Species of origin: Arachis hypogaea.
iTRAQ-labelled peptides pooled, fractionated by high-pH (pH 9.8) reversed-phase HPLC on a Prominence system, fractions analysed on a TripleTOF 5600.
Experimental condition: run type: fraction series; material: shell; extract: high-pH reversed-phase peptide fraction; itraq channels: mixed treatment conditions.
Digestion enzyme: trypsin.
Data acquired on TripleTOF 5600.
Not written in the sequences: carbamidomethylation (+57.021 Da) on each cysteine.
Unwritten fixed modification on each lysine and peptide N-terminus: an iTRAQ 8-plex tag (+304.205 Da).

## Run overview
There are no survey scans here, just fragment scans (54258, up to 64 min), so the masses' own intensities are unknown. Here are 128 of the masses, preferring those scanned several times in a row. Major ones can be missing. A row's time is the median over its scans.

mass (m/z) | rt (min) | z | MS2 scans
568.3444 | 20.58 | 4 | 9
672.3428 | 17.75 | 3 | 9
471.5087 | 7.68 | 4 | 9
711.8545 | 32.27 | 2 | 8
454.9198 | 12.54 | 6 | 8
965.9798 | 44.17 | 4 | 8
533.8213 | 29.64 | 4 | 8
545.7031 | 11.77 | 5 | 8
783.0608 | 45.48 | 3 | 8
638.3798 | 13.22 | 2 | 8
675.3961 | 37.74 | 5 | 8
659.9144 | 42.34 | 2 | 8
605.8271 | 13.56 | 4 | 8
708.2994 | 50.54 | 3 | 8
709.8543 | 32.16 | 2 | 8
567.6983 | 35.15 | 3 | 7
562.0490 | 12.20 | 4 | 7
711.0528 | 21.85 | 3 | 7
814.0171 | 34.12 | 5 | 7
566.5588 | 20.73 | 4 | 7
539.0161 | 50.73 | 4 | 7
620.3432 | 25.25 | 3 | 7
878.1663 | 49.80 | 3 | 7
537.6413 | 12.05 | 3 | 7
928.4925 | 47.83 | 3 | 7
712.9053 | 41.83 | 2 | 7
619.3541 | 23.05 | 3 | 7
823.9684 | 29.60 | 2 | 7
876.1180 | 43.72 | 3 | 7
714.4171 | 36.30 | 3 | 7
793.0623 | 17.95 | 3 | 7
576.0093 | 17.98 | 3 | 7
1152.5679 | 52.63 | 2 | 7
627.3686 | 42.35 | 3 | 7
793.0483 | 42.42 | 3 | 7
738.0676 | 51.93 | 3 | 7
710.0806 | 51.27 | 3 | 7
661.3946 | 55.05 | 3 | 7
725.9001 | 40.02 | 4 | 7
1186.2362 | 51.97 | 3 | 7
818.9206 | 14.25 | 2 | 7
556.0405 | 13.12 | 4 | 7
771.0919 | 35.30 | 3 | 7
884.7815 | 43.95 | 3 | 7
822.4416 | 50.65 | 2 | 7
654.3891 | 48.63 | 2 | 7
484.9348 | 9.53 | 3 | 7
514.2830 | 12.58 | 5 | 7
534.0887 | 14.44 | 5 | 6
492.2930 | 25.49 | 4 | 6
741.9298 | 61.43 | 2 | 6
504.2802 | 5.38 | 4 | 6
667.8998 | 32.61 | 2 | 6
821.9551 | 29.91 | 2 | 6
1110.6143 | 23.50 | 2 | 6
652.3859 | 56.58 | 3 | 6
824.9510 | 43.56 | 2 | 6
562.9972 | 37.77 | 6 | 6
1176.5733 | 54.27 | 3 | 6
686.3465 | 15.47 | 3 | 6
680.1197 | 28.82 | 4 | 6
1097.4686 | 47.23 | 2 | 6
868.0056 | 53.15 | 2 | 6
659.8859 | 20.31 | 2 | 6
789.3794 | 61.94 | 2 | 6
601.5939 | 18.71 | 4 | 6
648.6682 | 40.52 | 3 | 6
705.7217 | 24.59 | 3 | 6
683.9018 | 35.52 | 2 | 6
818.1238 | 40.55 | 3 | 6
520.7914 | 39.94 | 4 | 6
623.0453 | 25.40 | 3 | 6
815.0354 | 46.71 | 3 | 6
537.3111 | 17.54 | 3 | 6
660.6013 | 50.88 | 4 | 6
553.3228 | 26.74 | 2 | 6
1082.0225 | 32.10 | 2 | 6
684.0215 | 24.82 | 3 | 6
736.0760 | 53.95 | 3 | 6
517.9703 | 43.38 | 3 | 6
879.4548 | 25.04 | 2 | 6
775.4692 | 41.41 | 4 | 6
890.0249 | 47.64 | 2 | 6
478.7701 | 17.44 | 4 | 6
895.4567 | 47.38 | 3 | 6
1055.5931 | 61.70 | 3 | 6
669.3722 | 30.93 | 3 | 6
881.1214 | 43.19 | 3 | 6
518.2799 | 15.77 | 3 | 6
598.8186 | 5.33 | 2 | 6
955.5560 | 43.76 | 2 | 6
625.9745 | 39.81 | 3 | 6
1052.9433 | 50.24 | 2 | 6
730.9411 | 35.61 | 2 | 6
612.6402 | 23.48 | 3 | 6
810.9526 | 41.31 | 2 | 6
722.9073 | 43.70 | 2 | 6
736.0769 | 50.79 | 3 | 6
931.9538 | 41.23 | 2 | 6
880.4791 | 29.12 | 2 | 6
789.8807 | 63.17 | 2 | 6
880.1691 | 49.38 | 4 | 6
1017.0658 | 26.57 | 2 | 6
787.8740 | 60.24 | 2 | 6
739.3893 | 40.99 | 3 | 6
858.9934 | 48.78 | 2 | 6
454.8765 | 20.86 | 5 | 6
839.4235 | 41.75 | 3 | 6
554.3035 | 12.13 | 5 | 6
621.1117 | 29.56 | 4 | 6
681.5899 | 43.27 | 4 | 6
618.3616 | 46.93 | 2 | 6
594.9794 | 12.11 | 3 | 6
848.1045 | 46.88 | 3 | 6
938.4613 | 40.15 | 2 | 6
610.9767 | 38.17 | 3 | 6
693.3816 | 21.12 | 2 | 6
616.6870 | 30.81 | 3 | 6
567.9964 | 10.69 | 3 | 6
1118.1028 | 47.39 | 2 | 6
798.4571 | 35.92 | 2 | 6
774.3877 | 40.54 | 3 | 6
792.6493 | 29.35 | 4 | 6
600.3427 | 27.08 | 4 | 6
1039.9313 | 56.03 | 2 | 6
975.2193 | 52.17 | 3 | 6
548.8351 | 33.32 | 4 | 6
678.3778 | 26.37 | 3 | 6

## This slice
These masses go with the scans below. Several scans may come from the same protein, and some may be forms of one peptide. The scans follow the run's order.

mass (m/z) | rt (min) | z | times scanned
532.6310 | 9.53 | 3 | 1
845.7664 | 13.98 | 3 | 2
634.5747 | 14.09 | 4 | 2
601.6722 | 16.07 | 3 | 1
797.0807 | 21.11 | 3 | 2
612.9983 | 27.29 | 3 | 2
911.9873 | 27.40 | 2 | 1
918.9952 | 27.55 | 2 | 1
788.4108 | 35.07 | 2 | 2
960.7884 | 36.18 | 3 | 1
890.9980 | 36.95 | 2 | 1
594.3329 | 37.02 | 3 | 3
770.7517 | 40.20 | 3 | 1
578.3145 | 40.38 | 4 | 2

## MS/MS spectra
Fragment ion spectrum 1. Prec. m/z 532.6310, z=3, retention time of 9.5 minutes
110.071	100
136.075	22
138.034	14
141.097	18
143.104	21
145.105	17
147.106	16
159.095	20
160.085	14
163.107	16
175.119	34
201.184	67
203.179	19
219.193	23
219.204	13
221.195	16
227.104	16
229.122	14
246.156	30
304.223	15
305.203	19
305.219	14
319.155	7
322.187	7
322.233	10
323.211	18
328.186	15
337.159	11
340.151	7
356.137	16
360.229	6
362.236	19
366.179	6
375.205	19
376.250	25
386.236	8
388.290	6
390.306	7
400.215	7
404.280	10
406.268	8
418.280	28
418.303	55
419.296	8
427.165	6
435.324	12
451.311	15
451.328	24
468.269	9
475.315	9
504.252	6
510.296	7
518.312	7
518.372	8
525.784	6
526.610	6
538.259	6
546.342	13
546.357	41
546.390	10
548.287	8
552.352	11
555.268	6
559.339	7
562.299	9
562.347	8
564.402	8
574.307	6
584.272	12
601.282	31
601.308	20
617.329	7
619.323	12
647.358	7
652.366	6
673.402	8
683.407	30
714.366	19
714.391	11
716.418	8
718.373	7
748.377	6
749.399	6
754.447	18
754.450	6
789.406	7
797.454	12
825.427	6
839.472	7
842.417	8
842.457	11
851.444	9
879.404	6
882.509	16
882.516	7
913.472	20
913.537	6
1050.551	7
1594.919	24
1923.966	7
Assignment: LQHAQLPEEAR
Match confidence: near certain, 99%
Also possible: n/a
Fragment ions:
m/z 175.119: y1
m/z 246.156: y2
m/z 375.205: y3
m/z 601.282: y5
m/z 714.366: y6
m/z 913.472: y8
m/z 1050.551: y9
m/z 418.303: b1
m/z 546.357: b2
m/z 683.407: b3
m/z 754.450: b4
m/z 882.509: b5
m/z 584.272: y5-NH3
m/z 390.306: a1
m/z 337.159: QHA internal
m/z 110.071: imm. H

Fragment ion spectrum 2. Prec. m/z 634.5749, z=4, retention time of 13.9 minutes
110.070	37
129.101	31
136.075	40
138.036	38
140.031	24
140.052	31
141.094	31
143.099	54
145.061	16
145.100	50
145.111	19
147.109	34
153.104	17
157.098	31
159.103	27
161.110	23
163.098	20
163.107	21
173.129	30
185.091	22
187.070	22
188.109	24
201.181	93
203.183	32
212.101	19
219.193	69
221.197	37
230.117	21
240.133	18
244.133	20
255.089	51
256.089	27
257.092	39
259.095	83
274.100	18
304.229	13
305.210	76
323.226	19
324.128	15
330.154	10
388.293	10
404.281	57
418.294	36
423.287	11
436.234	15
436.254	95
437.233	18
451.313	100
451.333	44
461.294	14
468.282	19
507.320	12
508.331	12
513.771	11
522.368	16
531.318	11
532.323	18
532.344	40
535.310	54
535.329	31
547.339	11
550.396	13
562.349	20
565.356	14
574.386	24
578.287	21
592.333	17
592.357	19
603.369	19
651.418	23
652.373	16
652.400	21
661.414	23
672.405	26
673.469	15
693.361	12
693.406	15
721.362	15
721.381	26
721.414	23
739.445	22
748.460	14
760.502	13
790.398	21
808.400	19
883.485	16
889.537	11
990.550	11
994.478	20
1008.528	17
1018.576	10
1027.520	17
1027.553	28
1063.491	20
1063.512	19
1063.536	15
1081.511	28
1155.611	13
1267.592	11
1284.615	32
Assignment: MVGESADSVGATVGSGSSSNK
Match confidence: near certain, 99%
Also possible: n/a
Fragment ions:
m/z 451.313: y1
m/z 565.356: y2
m/z 652.400: y3
m/z 883.485: y6
m/z 1027.520: y8
m/z 436.254: b1
m/z 535.329: b2
m/z 592.333: b3
m/z 721.381: b4
m/z 994.478: b7
m/z 1081.511: b8
m/z 721.414: y4-H2O
m/z 790.398: b5-H2O
m/z 1063.512: b8-H2O
m/z 507.320: a2
m/z 305.210: intact tag

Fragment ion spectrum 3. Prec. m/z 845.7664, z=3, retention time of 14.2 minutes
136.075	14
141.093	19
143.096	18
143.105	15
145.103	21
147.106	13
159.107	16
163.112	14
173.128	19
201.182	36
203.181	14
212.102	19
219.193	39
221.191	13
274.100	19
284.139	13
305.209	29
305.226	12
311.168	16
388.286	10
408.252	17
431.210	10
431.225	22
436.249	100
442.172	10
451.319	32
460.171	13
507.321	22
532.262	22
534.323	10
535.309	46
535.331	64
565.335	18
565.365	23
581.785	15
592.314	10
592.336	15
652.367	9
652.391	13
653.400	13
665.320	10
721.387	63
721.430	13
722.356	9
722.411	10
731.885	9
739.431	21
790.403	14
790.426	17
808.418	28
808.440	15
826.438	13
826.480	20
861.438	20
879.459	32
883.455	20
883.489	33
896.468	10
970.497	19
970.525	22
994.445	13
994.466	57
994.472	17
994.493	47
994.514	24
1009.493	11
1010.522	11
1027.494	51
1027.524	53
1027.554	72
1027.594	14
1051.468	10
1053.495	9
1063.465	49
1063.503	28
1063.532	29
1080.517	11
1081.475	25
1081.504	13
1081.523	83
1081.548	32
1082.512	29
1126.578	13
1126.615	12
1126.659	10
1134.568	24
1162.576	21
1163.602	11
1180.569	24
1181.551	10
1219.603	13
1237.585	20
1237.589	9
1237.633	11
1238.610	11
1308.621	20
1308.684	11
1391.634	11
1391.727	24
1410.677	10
Same neutral mass as scan 2, at another charge and at about the same time. Shared peaks include scan 2's b4, b7, b8, y1, y2, y3, y6 and y8.
Assignment: MVGESADSVGATVGSGSSSNK
Match confidence: near certain, 99%
Also possible: n/a
Fragment ions:
m/z 451.319: y1
m/z 565.365: y2
m/z 652.391: y3
m/z 739.431: y4
m/z 883.489: y6
m/z 970.497: y7
m/z 1027.524: y8
m/z 1126.615: y9
m/z 436.249: b1
m/z 535.331: b2
m/z 592.336: b3
m/z 721.387: b4
m/z 808.418: b5
m/z 879.459: b6
m/z 994.472: b7
m/z 1081.523: b8
m/z 1180.569: b9
m/z 1237.589: b10
m/z 1308.621: b11
m/z 722.411: y4-NH3
m/z 808.440: y5-H2O
m/z 1010.522: y8-NH3
m/z 790.403: b5-H2O
m/z 861.438: b6-H2O
m/z 1063.503: b8-H2O
m/z 1162.576: b9-H2O
m/z 1219.603: b10-H2O
m/z 408.252: a1
m/z 507.321: a2

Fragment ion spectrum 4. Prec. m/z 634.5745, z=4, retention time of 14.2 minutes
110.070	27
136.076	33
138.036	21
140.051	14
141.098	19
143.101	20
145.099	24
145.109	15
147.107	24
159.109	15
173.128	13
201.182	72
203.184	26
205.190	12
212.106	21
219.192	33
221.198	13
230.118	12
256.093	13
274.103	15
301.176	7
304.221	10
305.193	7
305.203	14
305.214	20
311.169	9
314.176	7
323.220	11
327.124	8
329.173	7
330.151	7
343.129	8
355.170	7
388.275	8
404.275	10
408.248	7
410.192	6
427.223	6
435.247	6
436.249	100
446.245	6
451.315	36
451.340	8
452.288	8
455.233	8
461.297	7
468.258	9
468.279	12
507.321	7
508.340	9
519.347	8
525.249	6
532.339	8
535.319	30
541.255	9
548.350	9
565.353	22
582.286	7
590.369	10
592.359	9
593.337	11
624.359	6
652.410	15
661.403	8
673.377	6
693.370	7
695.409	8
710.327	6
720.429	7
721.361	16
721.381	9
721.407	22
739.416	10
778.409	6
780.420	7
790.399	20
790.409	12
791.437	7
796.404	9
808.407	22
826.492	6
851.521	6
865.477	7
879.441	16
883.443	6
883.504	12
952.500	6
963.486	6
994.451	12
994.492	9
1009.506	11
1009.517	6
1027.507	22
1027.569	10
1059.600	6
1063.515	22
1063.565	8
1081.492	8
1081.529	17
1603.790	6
Same precursor as scan 2 and at about the same time. Recurring here: scan 2's b1, b2, b4, b7, b8, y1, y2 and y8.
Assignment: MVGESADSVGATVGSGSSSNK
Match confidence: near certain, 99%
Also possible: n/a
Fragment ions:
m/z 451.315: y1
m/z 565.353: y2
m/z 739.416: y4
m/z 1027.507: y8
m/z 436.249: b1
m/z 535.319: b2
m/z 721.381: b4
m/z 808.407: b5
m/z 879.441: b6
m/z 994.492: b7
m/z 1081.529: b8
m/z 721.407: y4-H2O
m/z 865.477: y6-H2O
m/z 952.500: y7-H2O
m/z 1009.517: y8-H2O
m/z 963.486: y18-H2O²⁺
m/z 790.409: b5-H2O
m/z 1063.515: b8-H2O
m/z 408.248: a1
m/z 507.321: a2
m/z 780.420: a5
m/z 256.093: GES-H2O internal
m/z 274.103: GES internal

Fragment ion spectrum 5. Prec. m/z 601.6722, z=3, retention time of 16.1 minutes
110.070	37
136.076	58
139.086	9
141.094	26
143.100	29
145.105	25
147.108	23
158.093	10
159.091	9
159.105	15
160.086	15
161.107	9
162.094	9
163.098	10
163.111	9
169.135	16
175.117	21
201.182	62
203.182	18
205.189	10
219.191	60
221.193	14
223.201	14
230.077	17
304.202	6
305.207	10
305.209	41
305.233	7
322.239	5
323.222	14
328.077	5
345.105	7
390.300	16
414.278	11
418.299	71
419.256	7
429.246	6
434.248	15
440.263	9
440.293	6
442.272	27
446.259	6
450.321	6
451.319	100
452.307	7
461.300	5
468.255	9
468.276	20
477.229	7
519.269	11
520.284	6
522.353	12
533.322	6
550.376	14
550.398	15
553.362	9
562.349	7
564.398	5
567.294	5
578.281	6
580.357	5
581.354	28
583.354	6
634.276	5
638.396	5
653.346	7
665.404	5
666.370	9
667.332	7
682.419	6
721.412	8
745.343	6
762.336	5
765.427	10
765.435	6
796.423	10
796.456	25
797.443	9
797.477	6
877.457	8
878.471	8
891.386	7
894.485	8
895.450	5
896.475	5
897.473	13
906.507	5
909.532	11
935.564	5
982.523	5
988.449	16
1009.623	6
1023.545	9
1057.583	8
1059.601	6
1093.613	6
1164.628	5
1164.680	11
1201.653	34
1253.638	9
Assignment: IYTGGIDNDVK
Match confidence: near certain, 99%
Also possible: n/a
Fragment ions:
m/z 451.319: y1
m/z 550.376: y2
m/z 665.404: y3
m/z 894.485: y5
m/z 418.299: b1
m/z 581.354: b2
m/z 682.419: b3
m/z 796.456: b5
m/z 909.532: b6
m/z 1253.638: b9
m/z 877.457: y5-NH3
m/z 721.412: b4-H2O
m/z 390.300: a1
m/z 553.362: a2
m/z 345.105: DND internal
m/z 136.076: imm. Y

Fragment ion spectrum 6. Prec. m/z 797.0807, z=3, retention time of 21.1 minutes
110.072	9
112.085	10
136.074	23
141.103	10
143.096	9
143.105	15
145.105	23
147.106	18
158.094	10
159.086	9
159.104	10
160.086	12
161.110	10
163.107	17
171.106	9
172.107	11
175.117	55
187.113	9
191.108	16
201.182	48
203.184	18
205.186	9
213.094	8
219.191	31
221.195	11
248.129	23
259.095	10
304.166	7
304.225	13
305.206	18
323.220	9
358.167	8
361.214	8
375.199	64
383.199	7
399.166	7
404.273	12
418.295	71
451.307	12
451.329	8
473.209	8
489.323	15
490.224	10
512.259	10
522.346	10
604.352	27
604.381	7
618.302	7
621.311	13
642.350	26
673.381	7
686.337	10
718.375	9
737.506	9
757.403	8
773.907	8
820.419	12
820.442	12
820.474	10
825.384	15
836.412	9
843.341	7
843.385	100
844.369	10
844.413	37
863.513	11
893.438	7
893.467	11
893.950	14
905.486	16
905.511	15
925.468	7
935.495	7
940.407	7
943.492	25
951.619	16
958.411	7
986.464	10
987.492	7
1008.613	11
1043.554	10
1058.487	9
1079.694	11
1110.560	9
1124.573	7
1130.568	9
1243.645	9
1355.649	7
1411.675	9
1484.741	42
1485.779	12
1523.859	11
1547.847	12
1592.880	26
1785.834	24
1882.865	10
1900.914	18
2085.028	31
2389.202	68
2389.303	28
Assignment: LAN[+0.9840]SVDIGSLRDPQQDAER
Match confidence: near certain, 99%
Also possible: n/a
Fragment ions:
m/z 175.117: y1
m/z 304.166: y2
m/z 375.199: y3
m/z 490.224: y4
m/z 843.385: y7
m/z 958.411: y8
m/z 686.337: y12²⁺
m/z 1484.741: y13
m/z 893.438: y16²⁺
m/z 1900.914: y17
m/z 986.464: y18²⁺
m/z 418.295: b1
m/z 604.352: b3
m/z 905.486: b6
m/z 773.907: b12²⁺
m/z 1043.554: b17²⁺
m/z 158.094: y1-NH3
m/z 358.167: y3-NH3
m/z 825.384: y7-H2O
m/z 940.407: y8-H2O
m/z 1882.865: y17-H2O
m/z 673.381: b4-H2O
m/z 112.085: imm. R-NH3

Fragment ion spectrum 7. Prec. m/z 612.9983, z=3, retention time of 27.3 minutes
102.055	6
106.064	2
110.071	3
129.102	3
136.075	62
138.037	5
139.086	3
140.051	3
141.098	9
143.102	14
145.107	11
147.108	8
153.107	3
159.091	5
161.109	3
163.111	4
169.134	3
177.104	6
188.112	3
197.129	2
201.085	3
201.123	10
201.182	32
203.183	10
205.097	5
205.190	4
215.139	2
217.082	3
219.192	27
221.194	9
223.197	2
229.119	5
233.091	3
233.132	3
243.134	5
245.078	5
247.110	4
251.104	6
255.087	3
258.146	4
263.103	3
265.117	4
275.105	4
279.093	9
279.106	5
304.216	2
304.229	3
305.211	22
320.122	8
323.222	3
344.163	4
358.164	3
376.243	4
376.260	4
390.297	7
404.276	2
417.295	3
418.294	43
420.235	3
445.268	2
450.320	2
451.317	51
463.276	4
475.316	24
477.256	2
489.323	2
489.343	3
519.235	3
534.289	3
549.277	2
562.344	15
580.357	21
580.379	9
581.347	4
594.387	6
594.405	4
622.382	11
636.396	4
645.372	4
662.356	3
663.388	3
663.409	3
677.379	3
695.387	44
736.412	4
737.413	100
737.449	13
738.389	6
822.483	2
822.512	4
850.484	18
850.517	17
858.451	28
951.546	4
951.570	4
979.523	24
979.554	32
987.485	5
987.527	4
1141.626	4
Assignment: IGFDLEYDEK
Match confidence: near certain, 99%
Also possible: n/a
Fragment ions:
m/z 451.317: y1
m/z 580.357: y2
m/z 695.387: y3
m/z 858.451: y4
m/z 987.485: y5
m/z 418.294: b1
m/z 475.316: b2
m/z 622.382: b3
m/z 737.413: b4
m/z 850.484: b5
m/z 979.554: b6
m/z 562.344: y2-H2O
m/z 677.379: y3-H2O
m/z 390.297: a1
m/z 594.387: a3
m/z 951.546: a6
m/z 177.104: GF-CO internal
m/z 201.123: DL-CO internal
m/z 205.097: GF internal
m/z 215.139: LE-CO internal
m/z 217.082: DE-CO internal
m/z 229.119: DL internal
m/z 243.134: LE internal
m/z 245.078: DE internal
m/z 263.103: FD internal
m/z 320.122: GFD internal
m/z 102.055: imm. E
m/z 136.075: imm. Y
m/z 305.211: intact tag

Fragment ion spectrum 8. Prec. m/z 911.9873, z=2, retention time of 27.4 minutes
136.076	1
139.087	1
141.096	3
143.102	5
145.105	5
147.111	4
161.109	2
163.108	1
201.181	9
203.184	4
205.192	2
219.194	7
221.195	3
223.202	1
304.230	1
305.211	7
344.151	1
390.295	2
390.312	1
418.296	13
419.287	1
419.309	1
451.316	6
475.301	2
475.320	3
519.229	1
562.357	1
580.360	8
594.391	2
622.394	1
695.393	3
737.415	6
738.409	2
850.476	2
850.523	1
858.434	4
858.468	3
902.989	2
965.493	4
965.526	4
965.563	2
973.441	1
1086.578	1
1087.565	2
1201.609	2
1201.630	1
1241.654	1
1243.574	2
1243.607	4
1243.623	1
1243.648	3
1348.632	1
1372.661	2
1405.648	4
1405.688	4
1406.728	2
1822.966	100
Assignment: IGFDLDYDEK
Match confidence: near certain, 99%
Also possible: n/a
Fragment ions:
m/z 451.316: y1
m/z 580.360: y2
m/z 695.393: y3
m/z 858.434: y4
m/z 1086.578: y6
m/z 1201.609: y7
m/z 1348.632: y8
m/z 1405.688: y9
m/z 418.296: b1
m/z 475.320: b2
m/z 622.394: b3
m/z 737.415: b4
m/z 965.526: b6
m/z 1243.623: b8
m/z 1372.661: b9
m/z 562.357: y2-H2O
m/z 390.295: a1
m/z 594.391: a3
m/z 902.989: prec-H2O²⁺
m/z 1822.966: prec
m/z 136.076: imm. Y
m/z 305.211: intact tag

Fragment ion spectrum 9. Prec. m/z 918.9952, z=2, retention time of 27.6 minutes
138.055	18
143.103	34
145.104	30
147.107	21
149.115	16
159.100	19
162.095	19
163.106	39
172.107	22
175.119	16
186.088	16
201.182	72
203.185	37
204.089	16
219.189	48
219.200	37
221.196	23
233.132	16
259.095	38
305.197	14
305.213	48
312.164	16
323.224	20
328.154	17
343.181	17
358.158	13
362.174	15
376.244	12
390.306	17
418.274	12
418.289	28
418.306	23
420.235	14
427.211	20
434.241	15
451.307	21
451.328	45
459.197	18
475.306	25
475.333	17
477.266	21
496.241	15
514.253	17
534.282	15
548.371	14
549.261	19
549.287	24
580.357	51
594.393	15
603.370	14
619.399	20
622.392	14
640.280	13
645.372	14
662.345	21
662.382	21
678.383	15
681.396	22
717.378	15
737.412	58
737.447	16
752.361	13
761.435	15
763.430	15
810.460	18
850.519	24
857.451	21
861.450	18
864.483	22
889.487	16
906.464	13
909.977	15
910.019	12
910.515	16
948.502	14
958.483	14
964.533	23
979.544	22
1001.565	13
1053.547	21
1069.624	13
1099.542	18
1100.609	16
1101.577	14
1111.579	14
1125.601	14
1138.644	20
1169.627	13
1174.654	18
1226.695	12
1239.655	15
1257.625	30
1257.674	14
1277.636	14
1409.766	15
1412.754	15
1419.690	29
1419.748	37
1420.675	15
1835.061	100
Same neutral mass as scan 7, at another charge and at about the same time. Shared peaks include scan 7's b1, b3, b4, b6 and y2.
Assignment: IGFDLEYDEK
Match confidence: very likely, 90%
Also possible: n/a
Fragment ions:
m/z 580.357: y2
m/z 1419.690: y9
m/z 418.289: b1
m/z 622.392: b3
m/z 737.412: b4
m/z 979.544: b6
m/z 1257.625: b8
m/z 390.306: a1
m/z 594.393: a3
m/z 909.977: prec-H2O²⁺
m/z 305.213: intact tag

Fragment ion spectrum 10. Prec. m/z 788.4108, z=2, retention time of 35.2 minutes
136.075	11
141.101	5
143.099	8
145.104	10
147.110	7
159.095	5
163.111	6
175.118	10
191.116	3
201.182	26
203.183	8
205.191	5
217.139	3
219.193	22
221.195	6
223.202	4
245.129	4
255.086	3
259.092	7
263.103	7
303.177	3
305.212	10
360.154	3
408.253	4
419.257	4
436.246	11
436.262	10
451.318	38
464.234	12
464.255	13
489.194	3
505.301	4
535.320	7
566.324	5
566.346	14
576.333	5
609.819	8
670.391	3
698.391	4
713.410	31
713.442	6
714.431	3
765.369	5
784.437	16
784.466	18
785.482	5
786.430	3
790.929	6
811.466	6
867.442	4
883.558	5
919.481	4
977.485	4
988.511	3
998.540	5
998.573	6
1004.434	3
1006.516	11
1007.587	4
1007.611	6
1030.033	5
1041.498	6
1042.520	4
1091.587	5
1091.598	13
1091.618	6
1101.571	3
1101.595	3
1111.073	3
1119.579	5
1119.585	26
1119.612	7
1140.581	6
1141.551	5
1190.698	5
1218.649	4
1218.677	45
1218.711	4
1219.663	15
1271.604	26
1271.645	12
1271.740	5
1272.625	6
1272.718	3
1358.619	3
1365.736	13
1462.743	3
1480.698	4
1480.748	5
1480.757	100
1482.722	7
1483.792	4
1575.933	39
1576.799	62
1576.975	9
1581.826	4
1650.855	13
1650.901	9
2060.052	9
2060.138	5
Assignment: MVYIWDTTSR
Match confidence: very likely, 90%
Also possible: n/a
Fragment ions:
m/z 175.118: y1
m/z 464.255: y4
m/z 1041.498: y8
m/z 1140.581: y9
m/z 436.246: b1
m/z 535.320: b2
m/z 698.391: b3
m/z 811.466: b4
m/z 408.253: a1
m/z 670.391: a3
m/z 136.075: imm. Y
m/z 305.212: intact tag
Another precursor seems to contribute: AEREESLVFDVAFDK, charge 3, m/z 788.43; its peaks: y1 451.318, y2 566.346, y3 713.410, b5 919.481, y6 998.540, b7 1119.585, b9 1365.736, b10 1480.757, b12 1650.855

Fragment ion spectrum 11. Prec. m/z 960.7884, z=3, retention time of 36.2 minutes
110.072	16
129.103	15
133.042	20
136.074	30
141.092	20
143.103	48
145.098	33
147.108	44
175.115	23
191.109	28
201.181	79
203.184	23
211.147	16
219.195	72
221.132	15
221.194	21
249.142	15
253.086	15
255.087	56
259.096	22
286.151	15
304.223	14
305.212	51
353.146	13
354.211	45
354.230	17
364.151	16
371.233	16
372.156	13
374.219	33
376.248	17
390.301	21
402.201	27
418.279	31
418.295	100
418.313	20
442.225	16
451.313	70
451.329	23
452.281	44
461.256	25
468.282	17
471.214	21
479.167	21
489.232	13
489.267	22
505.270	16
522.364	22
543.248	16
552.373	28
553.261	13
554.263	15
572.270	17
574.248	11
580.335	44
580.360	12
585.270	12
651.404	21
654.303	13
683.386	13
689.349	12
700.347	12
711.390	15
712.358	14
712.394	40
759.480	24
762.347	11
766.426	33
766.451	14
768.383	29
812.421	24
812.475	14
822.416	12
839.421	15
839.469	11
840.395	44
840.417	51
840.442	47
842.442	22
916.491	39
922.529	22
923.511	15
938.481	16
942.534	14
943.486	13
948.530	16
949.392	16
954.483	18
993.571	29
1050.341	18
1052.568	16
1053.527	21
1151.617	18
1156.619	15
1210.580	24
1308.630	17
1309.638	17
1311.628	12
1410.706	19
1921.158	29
Assignment: unknown

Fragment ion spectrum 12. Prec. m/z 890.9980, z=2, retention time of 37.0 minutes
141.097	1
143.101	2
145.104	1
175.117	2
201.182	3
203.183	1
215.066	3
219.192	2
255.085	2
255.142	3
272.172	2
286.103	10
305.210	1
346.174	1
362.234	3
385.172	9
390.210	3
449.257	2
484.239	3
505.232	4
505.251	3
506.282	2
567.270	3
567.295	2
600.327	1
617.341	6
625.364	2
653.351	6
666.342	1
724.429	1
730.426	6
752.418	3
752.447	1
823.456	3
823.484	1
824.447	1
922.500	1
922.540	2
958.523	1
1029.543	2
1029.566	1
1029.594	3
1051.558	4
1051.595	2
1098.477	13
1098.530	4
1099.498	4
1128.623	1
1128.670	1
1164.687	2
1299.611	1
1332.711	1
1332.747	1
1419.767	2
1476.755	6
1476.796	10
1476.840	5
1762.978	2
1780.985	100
Assignment: GSGFVAVEIPFTPR
Match confidence: near certain, 99%
Also possible: n/a
Fragment ions:
m/z 175.117: y1
m/z 272.172: y2
m/z 617.341: y5
m/z 730.426: y6
m/z 958.523: y8
m/z 1029.566: y9
m/z 1128.623: y10
m/z 1332.747: y12
m/z 1419.767: y13
m/z 362.234: b1
m/z 449.257: b2
m/z 506.282: b3
m/z 653.351: b4
m/z 752.418: b5
m/z 823.456: b6
m/z 922.540: b7
m/z 1051.558: b8
m/z 255.142: y2-NH3
m/z 724.429: a5
m/z 1780.985: prec
m/z 305.210: intact tag

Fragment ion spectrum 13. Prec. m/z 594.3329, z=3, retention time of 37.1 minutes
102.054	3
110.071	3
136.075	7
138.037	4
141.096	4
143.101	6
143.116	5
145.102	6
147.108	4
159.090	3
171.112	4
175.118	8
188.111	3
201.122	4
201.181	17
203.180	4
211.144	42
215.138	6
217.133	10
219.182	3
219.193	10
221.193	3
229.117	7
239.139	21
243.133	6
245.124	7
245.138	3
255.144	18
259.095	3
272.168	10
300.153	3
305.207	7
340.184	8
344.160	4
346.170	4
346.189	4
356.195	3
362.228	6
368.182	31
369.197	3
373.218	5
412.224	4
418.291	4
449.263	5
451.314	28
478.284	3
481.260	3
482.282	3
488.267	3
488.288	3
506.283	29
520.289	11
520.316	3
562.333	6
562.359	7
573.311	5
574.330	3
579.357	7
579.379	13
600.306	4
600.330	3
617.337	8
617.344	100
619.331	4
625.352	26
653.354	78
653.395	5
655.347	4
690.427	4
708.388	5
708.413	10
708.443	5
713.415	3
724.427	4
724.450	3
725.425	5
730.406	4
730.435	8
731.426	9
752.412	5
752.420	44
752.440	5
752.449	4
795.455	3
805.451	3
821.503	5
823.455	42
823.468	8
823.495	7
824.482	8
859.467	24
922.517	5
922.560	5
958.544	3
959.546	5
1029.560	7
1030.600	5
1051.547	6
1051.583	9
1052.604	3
The same neutral mass as scan 12, at another charge and at about the same time. The peaks in common include scan 12's b5, b6, y1, y2, y5, y6, y8 and y9.
Assignment: GSGFVAVEIPFTPR
Match confidence: near certain, 99%
Also possible: n/a
Fragment ions:
m/z 175.118: y1
m/z 272.168: y2
m/z 373.218: y3
m/z 520.289: y4
m/z 617.344: y5
m/z 730.435: y6
m/z 859.467: y7
m/z 958.544: y8
m/z 1029.560: y9
m/z 362.228: b1
m/z 449.263: b2
m/z 506.283: b3
m/z 653.354: b4
m/z 752.420: b5
m/z 823.455: b6
m/z 922.517: b7
m/z 1051.583: b8
m/z 255.144: y2-NH3
m/z 356.195: y3-NH3
m/z 600.306: y5-NH3
m/z 805.451: b6-H2O
m/z 478.284: a3
m/z 724.427: a5
m/z 143.116: VA-CO internal
m/z 171.112: VA internal
m/z 201.122: VE-CO internal
m/z 211.144: IP internal
m/z 215.138: EI-CO internal
m/z 229.117: VE internal
m/z 243.133: EI internal
m/z 300.153: AVE internal
m/z 340.184: EIP internal
m/z 102.054: imm. E

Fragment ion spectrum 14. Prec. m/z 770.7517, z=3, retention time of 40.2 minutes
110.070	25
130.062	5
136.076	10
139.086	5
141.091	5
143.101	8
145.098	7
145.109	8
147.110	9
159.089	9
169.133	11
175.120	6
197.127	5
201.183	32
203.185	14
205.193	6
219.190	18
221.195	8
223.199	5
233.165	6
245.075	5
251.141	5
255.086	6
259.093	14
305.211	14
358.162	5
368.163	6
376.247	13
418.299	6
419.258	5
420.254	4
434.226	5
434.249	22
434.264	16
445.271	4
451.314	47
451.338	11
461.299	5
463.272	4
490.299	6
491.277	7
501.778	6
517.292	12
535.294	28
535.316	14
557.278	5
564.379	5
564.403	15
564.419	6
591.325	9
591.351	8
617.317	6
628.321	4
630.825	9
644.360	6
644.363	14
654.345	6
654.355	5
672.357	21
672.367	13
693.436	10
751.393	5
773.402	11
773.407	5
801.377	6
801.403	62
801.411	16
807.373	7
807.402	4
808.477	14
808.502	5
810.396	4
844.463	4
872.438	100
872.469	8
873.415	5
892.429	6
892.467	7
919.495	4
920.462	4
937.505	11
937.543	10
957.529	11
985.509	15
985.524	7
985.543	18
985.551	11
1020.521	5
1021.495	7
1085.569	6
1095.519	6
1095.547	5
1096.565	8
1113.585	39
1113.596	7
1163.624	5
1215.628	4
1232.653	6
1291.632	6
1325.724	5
Assignment: ETHEALQFLEDELK
Match confidence: near certain, 99%
Also possible: n/a
Fragment ions:
m/z 451.314: y1
m/z 564.403: y2
m/z 693.436: y3
m/z 808.477: y4
m/z 937.505: y5
m/z 1325.724: y8
m/z 434.249: b1
m/z 535.294: b2
m/z 672.357: b3
m/z 801.403: b4
m/z 872.438: b5
m/z 985.524: b6
m/z 1113.585: b7
m/z 630.825: b8²⁺
m/z 919.495: y5-H2O
m/z 517.292: b2-H2O
m/z 654.355: b3-H2O
m/z 1095.547: b7-H2O
m/z 1096.565: b7-NH3
m/z 644.363: a3
m/z 773.407: a4
m/z 957.529: a6
m/z 245.075: ED internal
m/z 358.162: LED internal
m/z 110.070: imm. H
m/z 305.211: intact tag

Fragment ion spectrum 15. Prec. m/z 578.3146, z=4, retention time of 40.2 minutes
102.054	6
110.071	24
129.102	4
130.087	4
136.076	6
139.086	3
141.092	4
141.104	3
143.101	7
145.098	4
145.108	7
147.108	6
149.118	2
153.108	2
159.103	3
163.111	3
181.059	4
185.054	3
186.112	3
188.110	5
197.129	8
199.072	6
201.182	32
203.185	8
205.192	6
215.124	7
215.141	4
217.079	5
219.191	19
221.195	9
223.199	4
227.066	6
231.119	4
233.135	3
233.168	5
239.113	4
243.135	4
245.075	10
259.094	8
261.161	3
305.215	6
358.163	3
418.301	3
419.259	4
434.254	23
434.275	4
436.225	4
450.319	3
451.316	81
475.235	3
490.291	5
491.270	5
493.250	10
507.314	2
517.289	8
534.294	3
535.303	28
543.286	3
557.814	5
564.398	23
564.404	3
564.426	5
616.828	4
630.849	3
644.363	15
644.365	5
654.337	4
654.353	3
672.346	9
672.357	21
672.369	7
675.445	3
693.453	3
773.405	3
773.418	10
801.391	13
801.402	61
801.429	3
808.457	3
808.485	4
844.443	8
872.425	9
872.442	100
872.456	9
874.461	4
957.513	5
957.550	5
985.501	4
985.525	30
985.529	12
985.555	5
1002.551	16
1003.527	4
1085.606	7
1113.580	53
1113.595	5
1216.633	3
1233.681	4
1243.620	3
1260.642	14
Same neutral mass as scan 14, in a different charge state and at about the same time. Shared peaks include that scan's b3, b4, b5, b6, b7, y1, y2 and y4.
Assignment: ETHEALQFLEDELK
Match confidence: near certain, 99%
Also possible: n/a
Fragment ions:
m/z 451.316: y1
m/z 564.404: y2
m/z 693.453: y3
m/z 808.485: y4
m/z 434.254: b1
m/z 535.303: b2
m/z 672.357: b3
m/z 801.402: b4
m/z 872.442: b5
m/z 985.525: b6
m/z 1113.580: b7
m/z 1260.642: b8
m/z 675.445: y3-H2O
m/z 517.289: b2-H2O
m/z 654.353: b3-H2O
m/z 1243.620: b8-NH3
m/z 507.314: a2
m/z 644.365: a3
m/z 773.405: a4
m/z 844.443: a5
m/z 217.079: ED-CO internal
m/z 227.066: ED-H2O internal
m/z 239.113: TH internal
m/z 243.135: LE internal
m/z 245.075: ED internal
m/z 261.161: FL internal
m/z 358.163: LED internal
m/z 102.054: imm. E
m/z 110.071: imm. H

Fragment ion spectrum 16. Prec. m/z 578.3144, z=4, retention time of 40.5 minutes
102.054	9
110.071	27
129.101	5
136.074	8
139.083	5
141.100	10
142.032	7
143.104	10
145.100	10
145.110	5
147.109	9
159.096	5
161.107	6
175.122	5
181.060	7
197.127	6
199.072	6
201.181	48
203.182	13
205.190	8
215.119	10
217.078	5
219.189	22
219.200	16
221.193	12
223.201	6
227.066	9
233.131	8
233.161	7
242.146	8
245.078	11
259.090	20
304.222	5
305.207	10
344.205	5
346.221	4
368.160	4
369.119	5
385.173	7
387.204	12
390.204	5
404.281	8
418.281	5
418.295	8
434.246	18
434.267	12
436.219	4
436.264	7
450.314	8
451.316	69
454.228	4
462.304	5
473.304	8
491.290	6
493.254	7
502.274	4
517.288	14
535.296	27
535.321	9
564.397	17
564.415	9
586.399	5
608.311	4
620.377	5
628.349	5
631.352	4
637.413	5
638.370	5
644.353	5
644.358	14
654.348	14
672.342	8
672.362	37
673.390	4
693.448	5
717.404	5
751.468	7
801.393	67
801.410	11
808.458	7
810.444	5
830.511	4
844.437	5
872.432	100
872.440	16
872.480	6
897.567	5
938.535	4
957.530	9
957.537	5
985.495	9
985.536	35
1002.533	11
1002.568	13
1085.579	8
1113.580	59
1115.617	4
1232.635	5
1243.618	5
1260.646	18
The same precursor as scan 15 and at about the same time. Shared peaks include that scan's b4, b5, b6, b7, b8, y1, y2 and y3.
Assignment: ETHEALQFLEDELK
Match confidence: near certain, 99%
Also possible: n/a
Fragment ions:
m/z 451.316: y1
m/z 564.397: y2
m/z 693.448: y3
m/z 808.458: y4
m/z 535.296: b2
m/z 672.362: b3
m/z 801.410: b4
m/z 872.440: b5
m/z 985.536: b6
m/z 1113.580: b7
m/z 1260.646: b8
m/z 517.288: b2-H2O
m/z 654.348: b3-H2O
m/z 1243.618: b8-NH3
m/z 644.358: a3
m/z 957.530: a6
m/z 1085.579: a7
m/z 102.054: imm. E
m/z 110.071: imm. H

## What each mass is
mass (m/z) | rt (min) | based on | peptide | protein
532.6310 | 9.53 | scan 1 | LQHAQLPEEAR | Clp R domain-containing protein (A0A445C1V2)
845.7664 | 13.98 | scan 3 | MVGESADSVGATVGSGSSSNK | a variant or close relative of Clp R domain-containing protein (A0A445C1V2)
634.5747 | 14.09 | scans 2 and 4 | MVGESADSVGATVGSGSSSNK | a variant or close relative of Clp R domain-containing protein (A0A445C1V2)
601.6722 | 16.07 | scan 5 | IYTGGIDNDVK | Uncharacterized protein (A0A445CSB3)
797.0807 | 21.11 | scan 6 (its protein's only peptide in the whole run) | LAN[+0.9840]SVDIGSLRDPQQDAER | Cytochrome b-c1 complex subunit Rieske, mitochondrial (A0A444YS11) (rests on one peptide)
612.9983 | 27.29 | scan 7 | IGFDLEYDEK | a variant or close relative of Clp R domain-containing protein (A0A445C1V2)
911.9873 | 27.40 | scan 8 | IGFDLDYDEK | Clp R domain-containing protein (A0A445C1V2)
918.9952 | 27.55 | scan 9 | IGFDLEYDEK | a variant or close relative of Clp R domain-containing protein (A0A445C1V2)
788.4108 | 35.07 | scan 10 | MVYIWDTTSR | Uncharacterized protein (A0A445CSB3)
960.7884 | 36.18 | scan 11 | no label | -
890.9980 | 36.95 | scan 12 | GSGFVAVEIPFTPR | Clp R domain-containing protein (A0A445C1V2)
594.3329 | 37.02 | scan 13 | GSGFVAVEIPFTPR | Clp R domain-containing protein (A0A445C1V2)
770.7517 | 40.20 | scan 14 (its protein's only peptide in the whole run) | ETHEALQFLEDELK | glutathione transferase (A0A444ZNA3) (rests on one peptide)
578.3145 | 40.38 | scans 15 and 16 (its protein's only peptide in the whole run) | ETHEALQFLEDELK | glutathione transferase (A0A444ZNA3) (rests on one peptide)

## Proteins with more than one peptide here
- Scans 1, 2, 3, 4, 7, 8, 9, 12 and 13: 5 peptides of Clp R domain-containing protein (Ahy_A08g041178, A0A445C1V2) or of its close relatives.
- Scans 5 and 10: 2 peptides of Uncharacterized protein (Ahy_A06g029105, A0A445CSB3). These scans cover residues 197-207 and 297-306 of its 345 residues.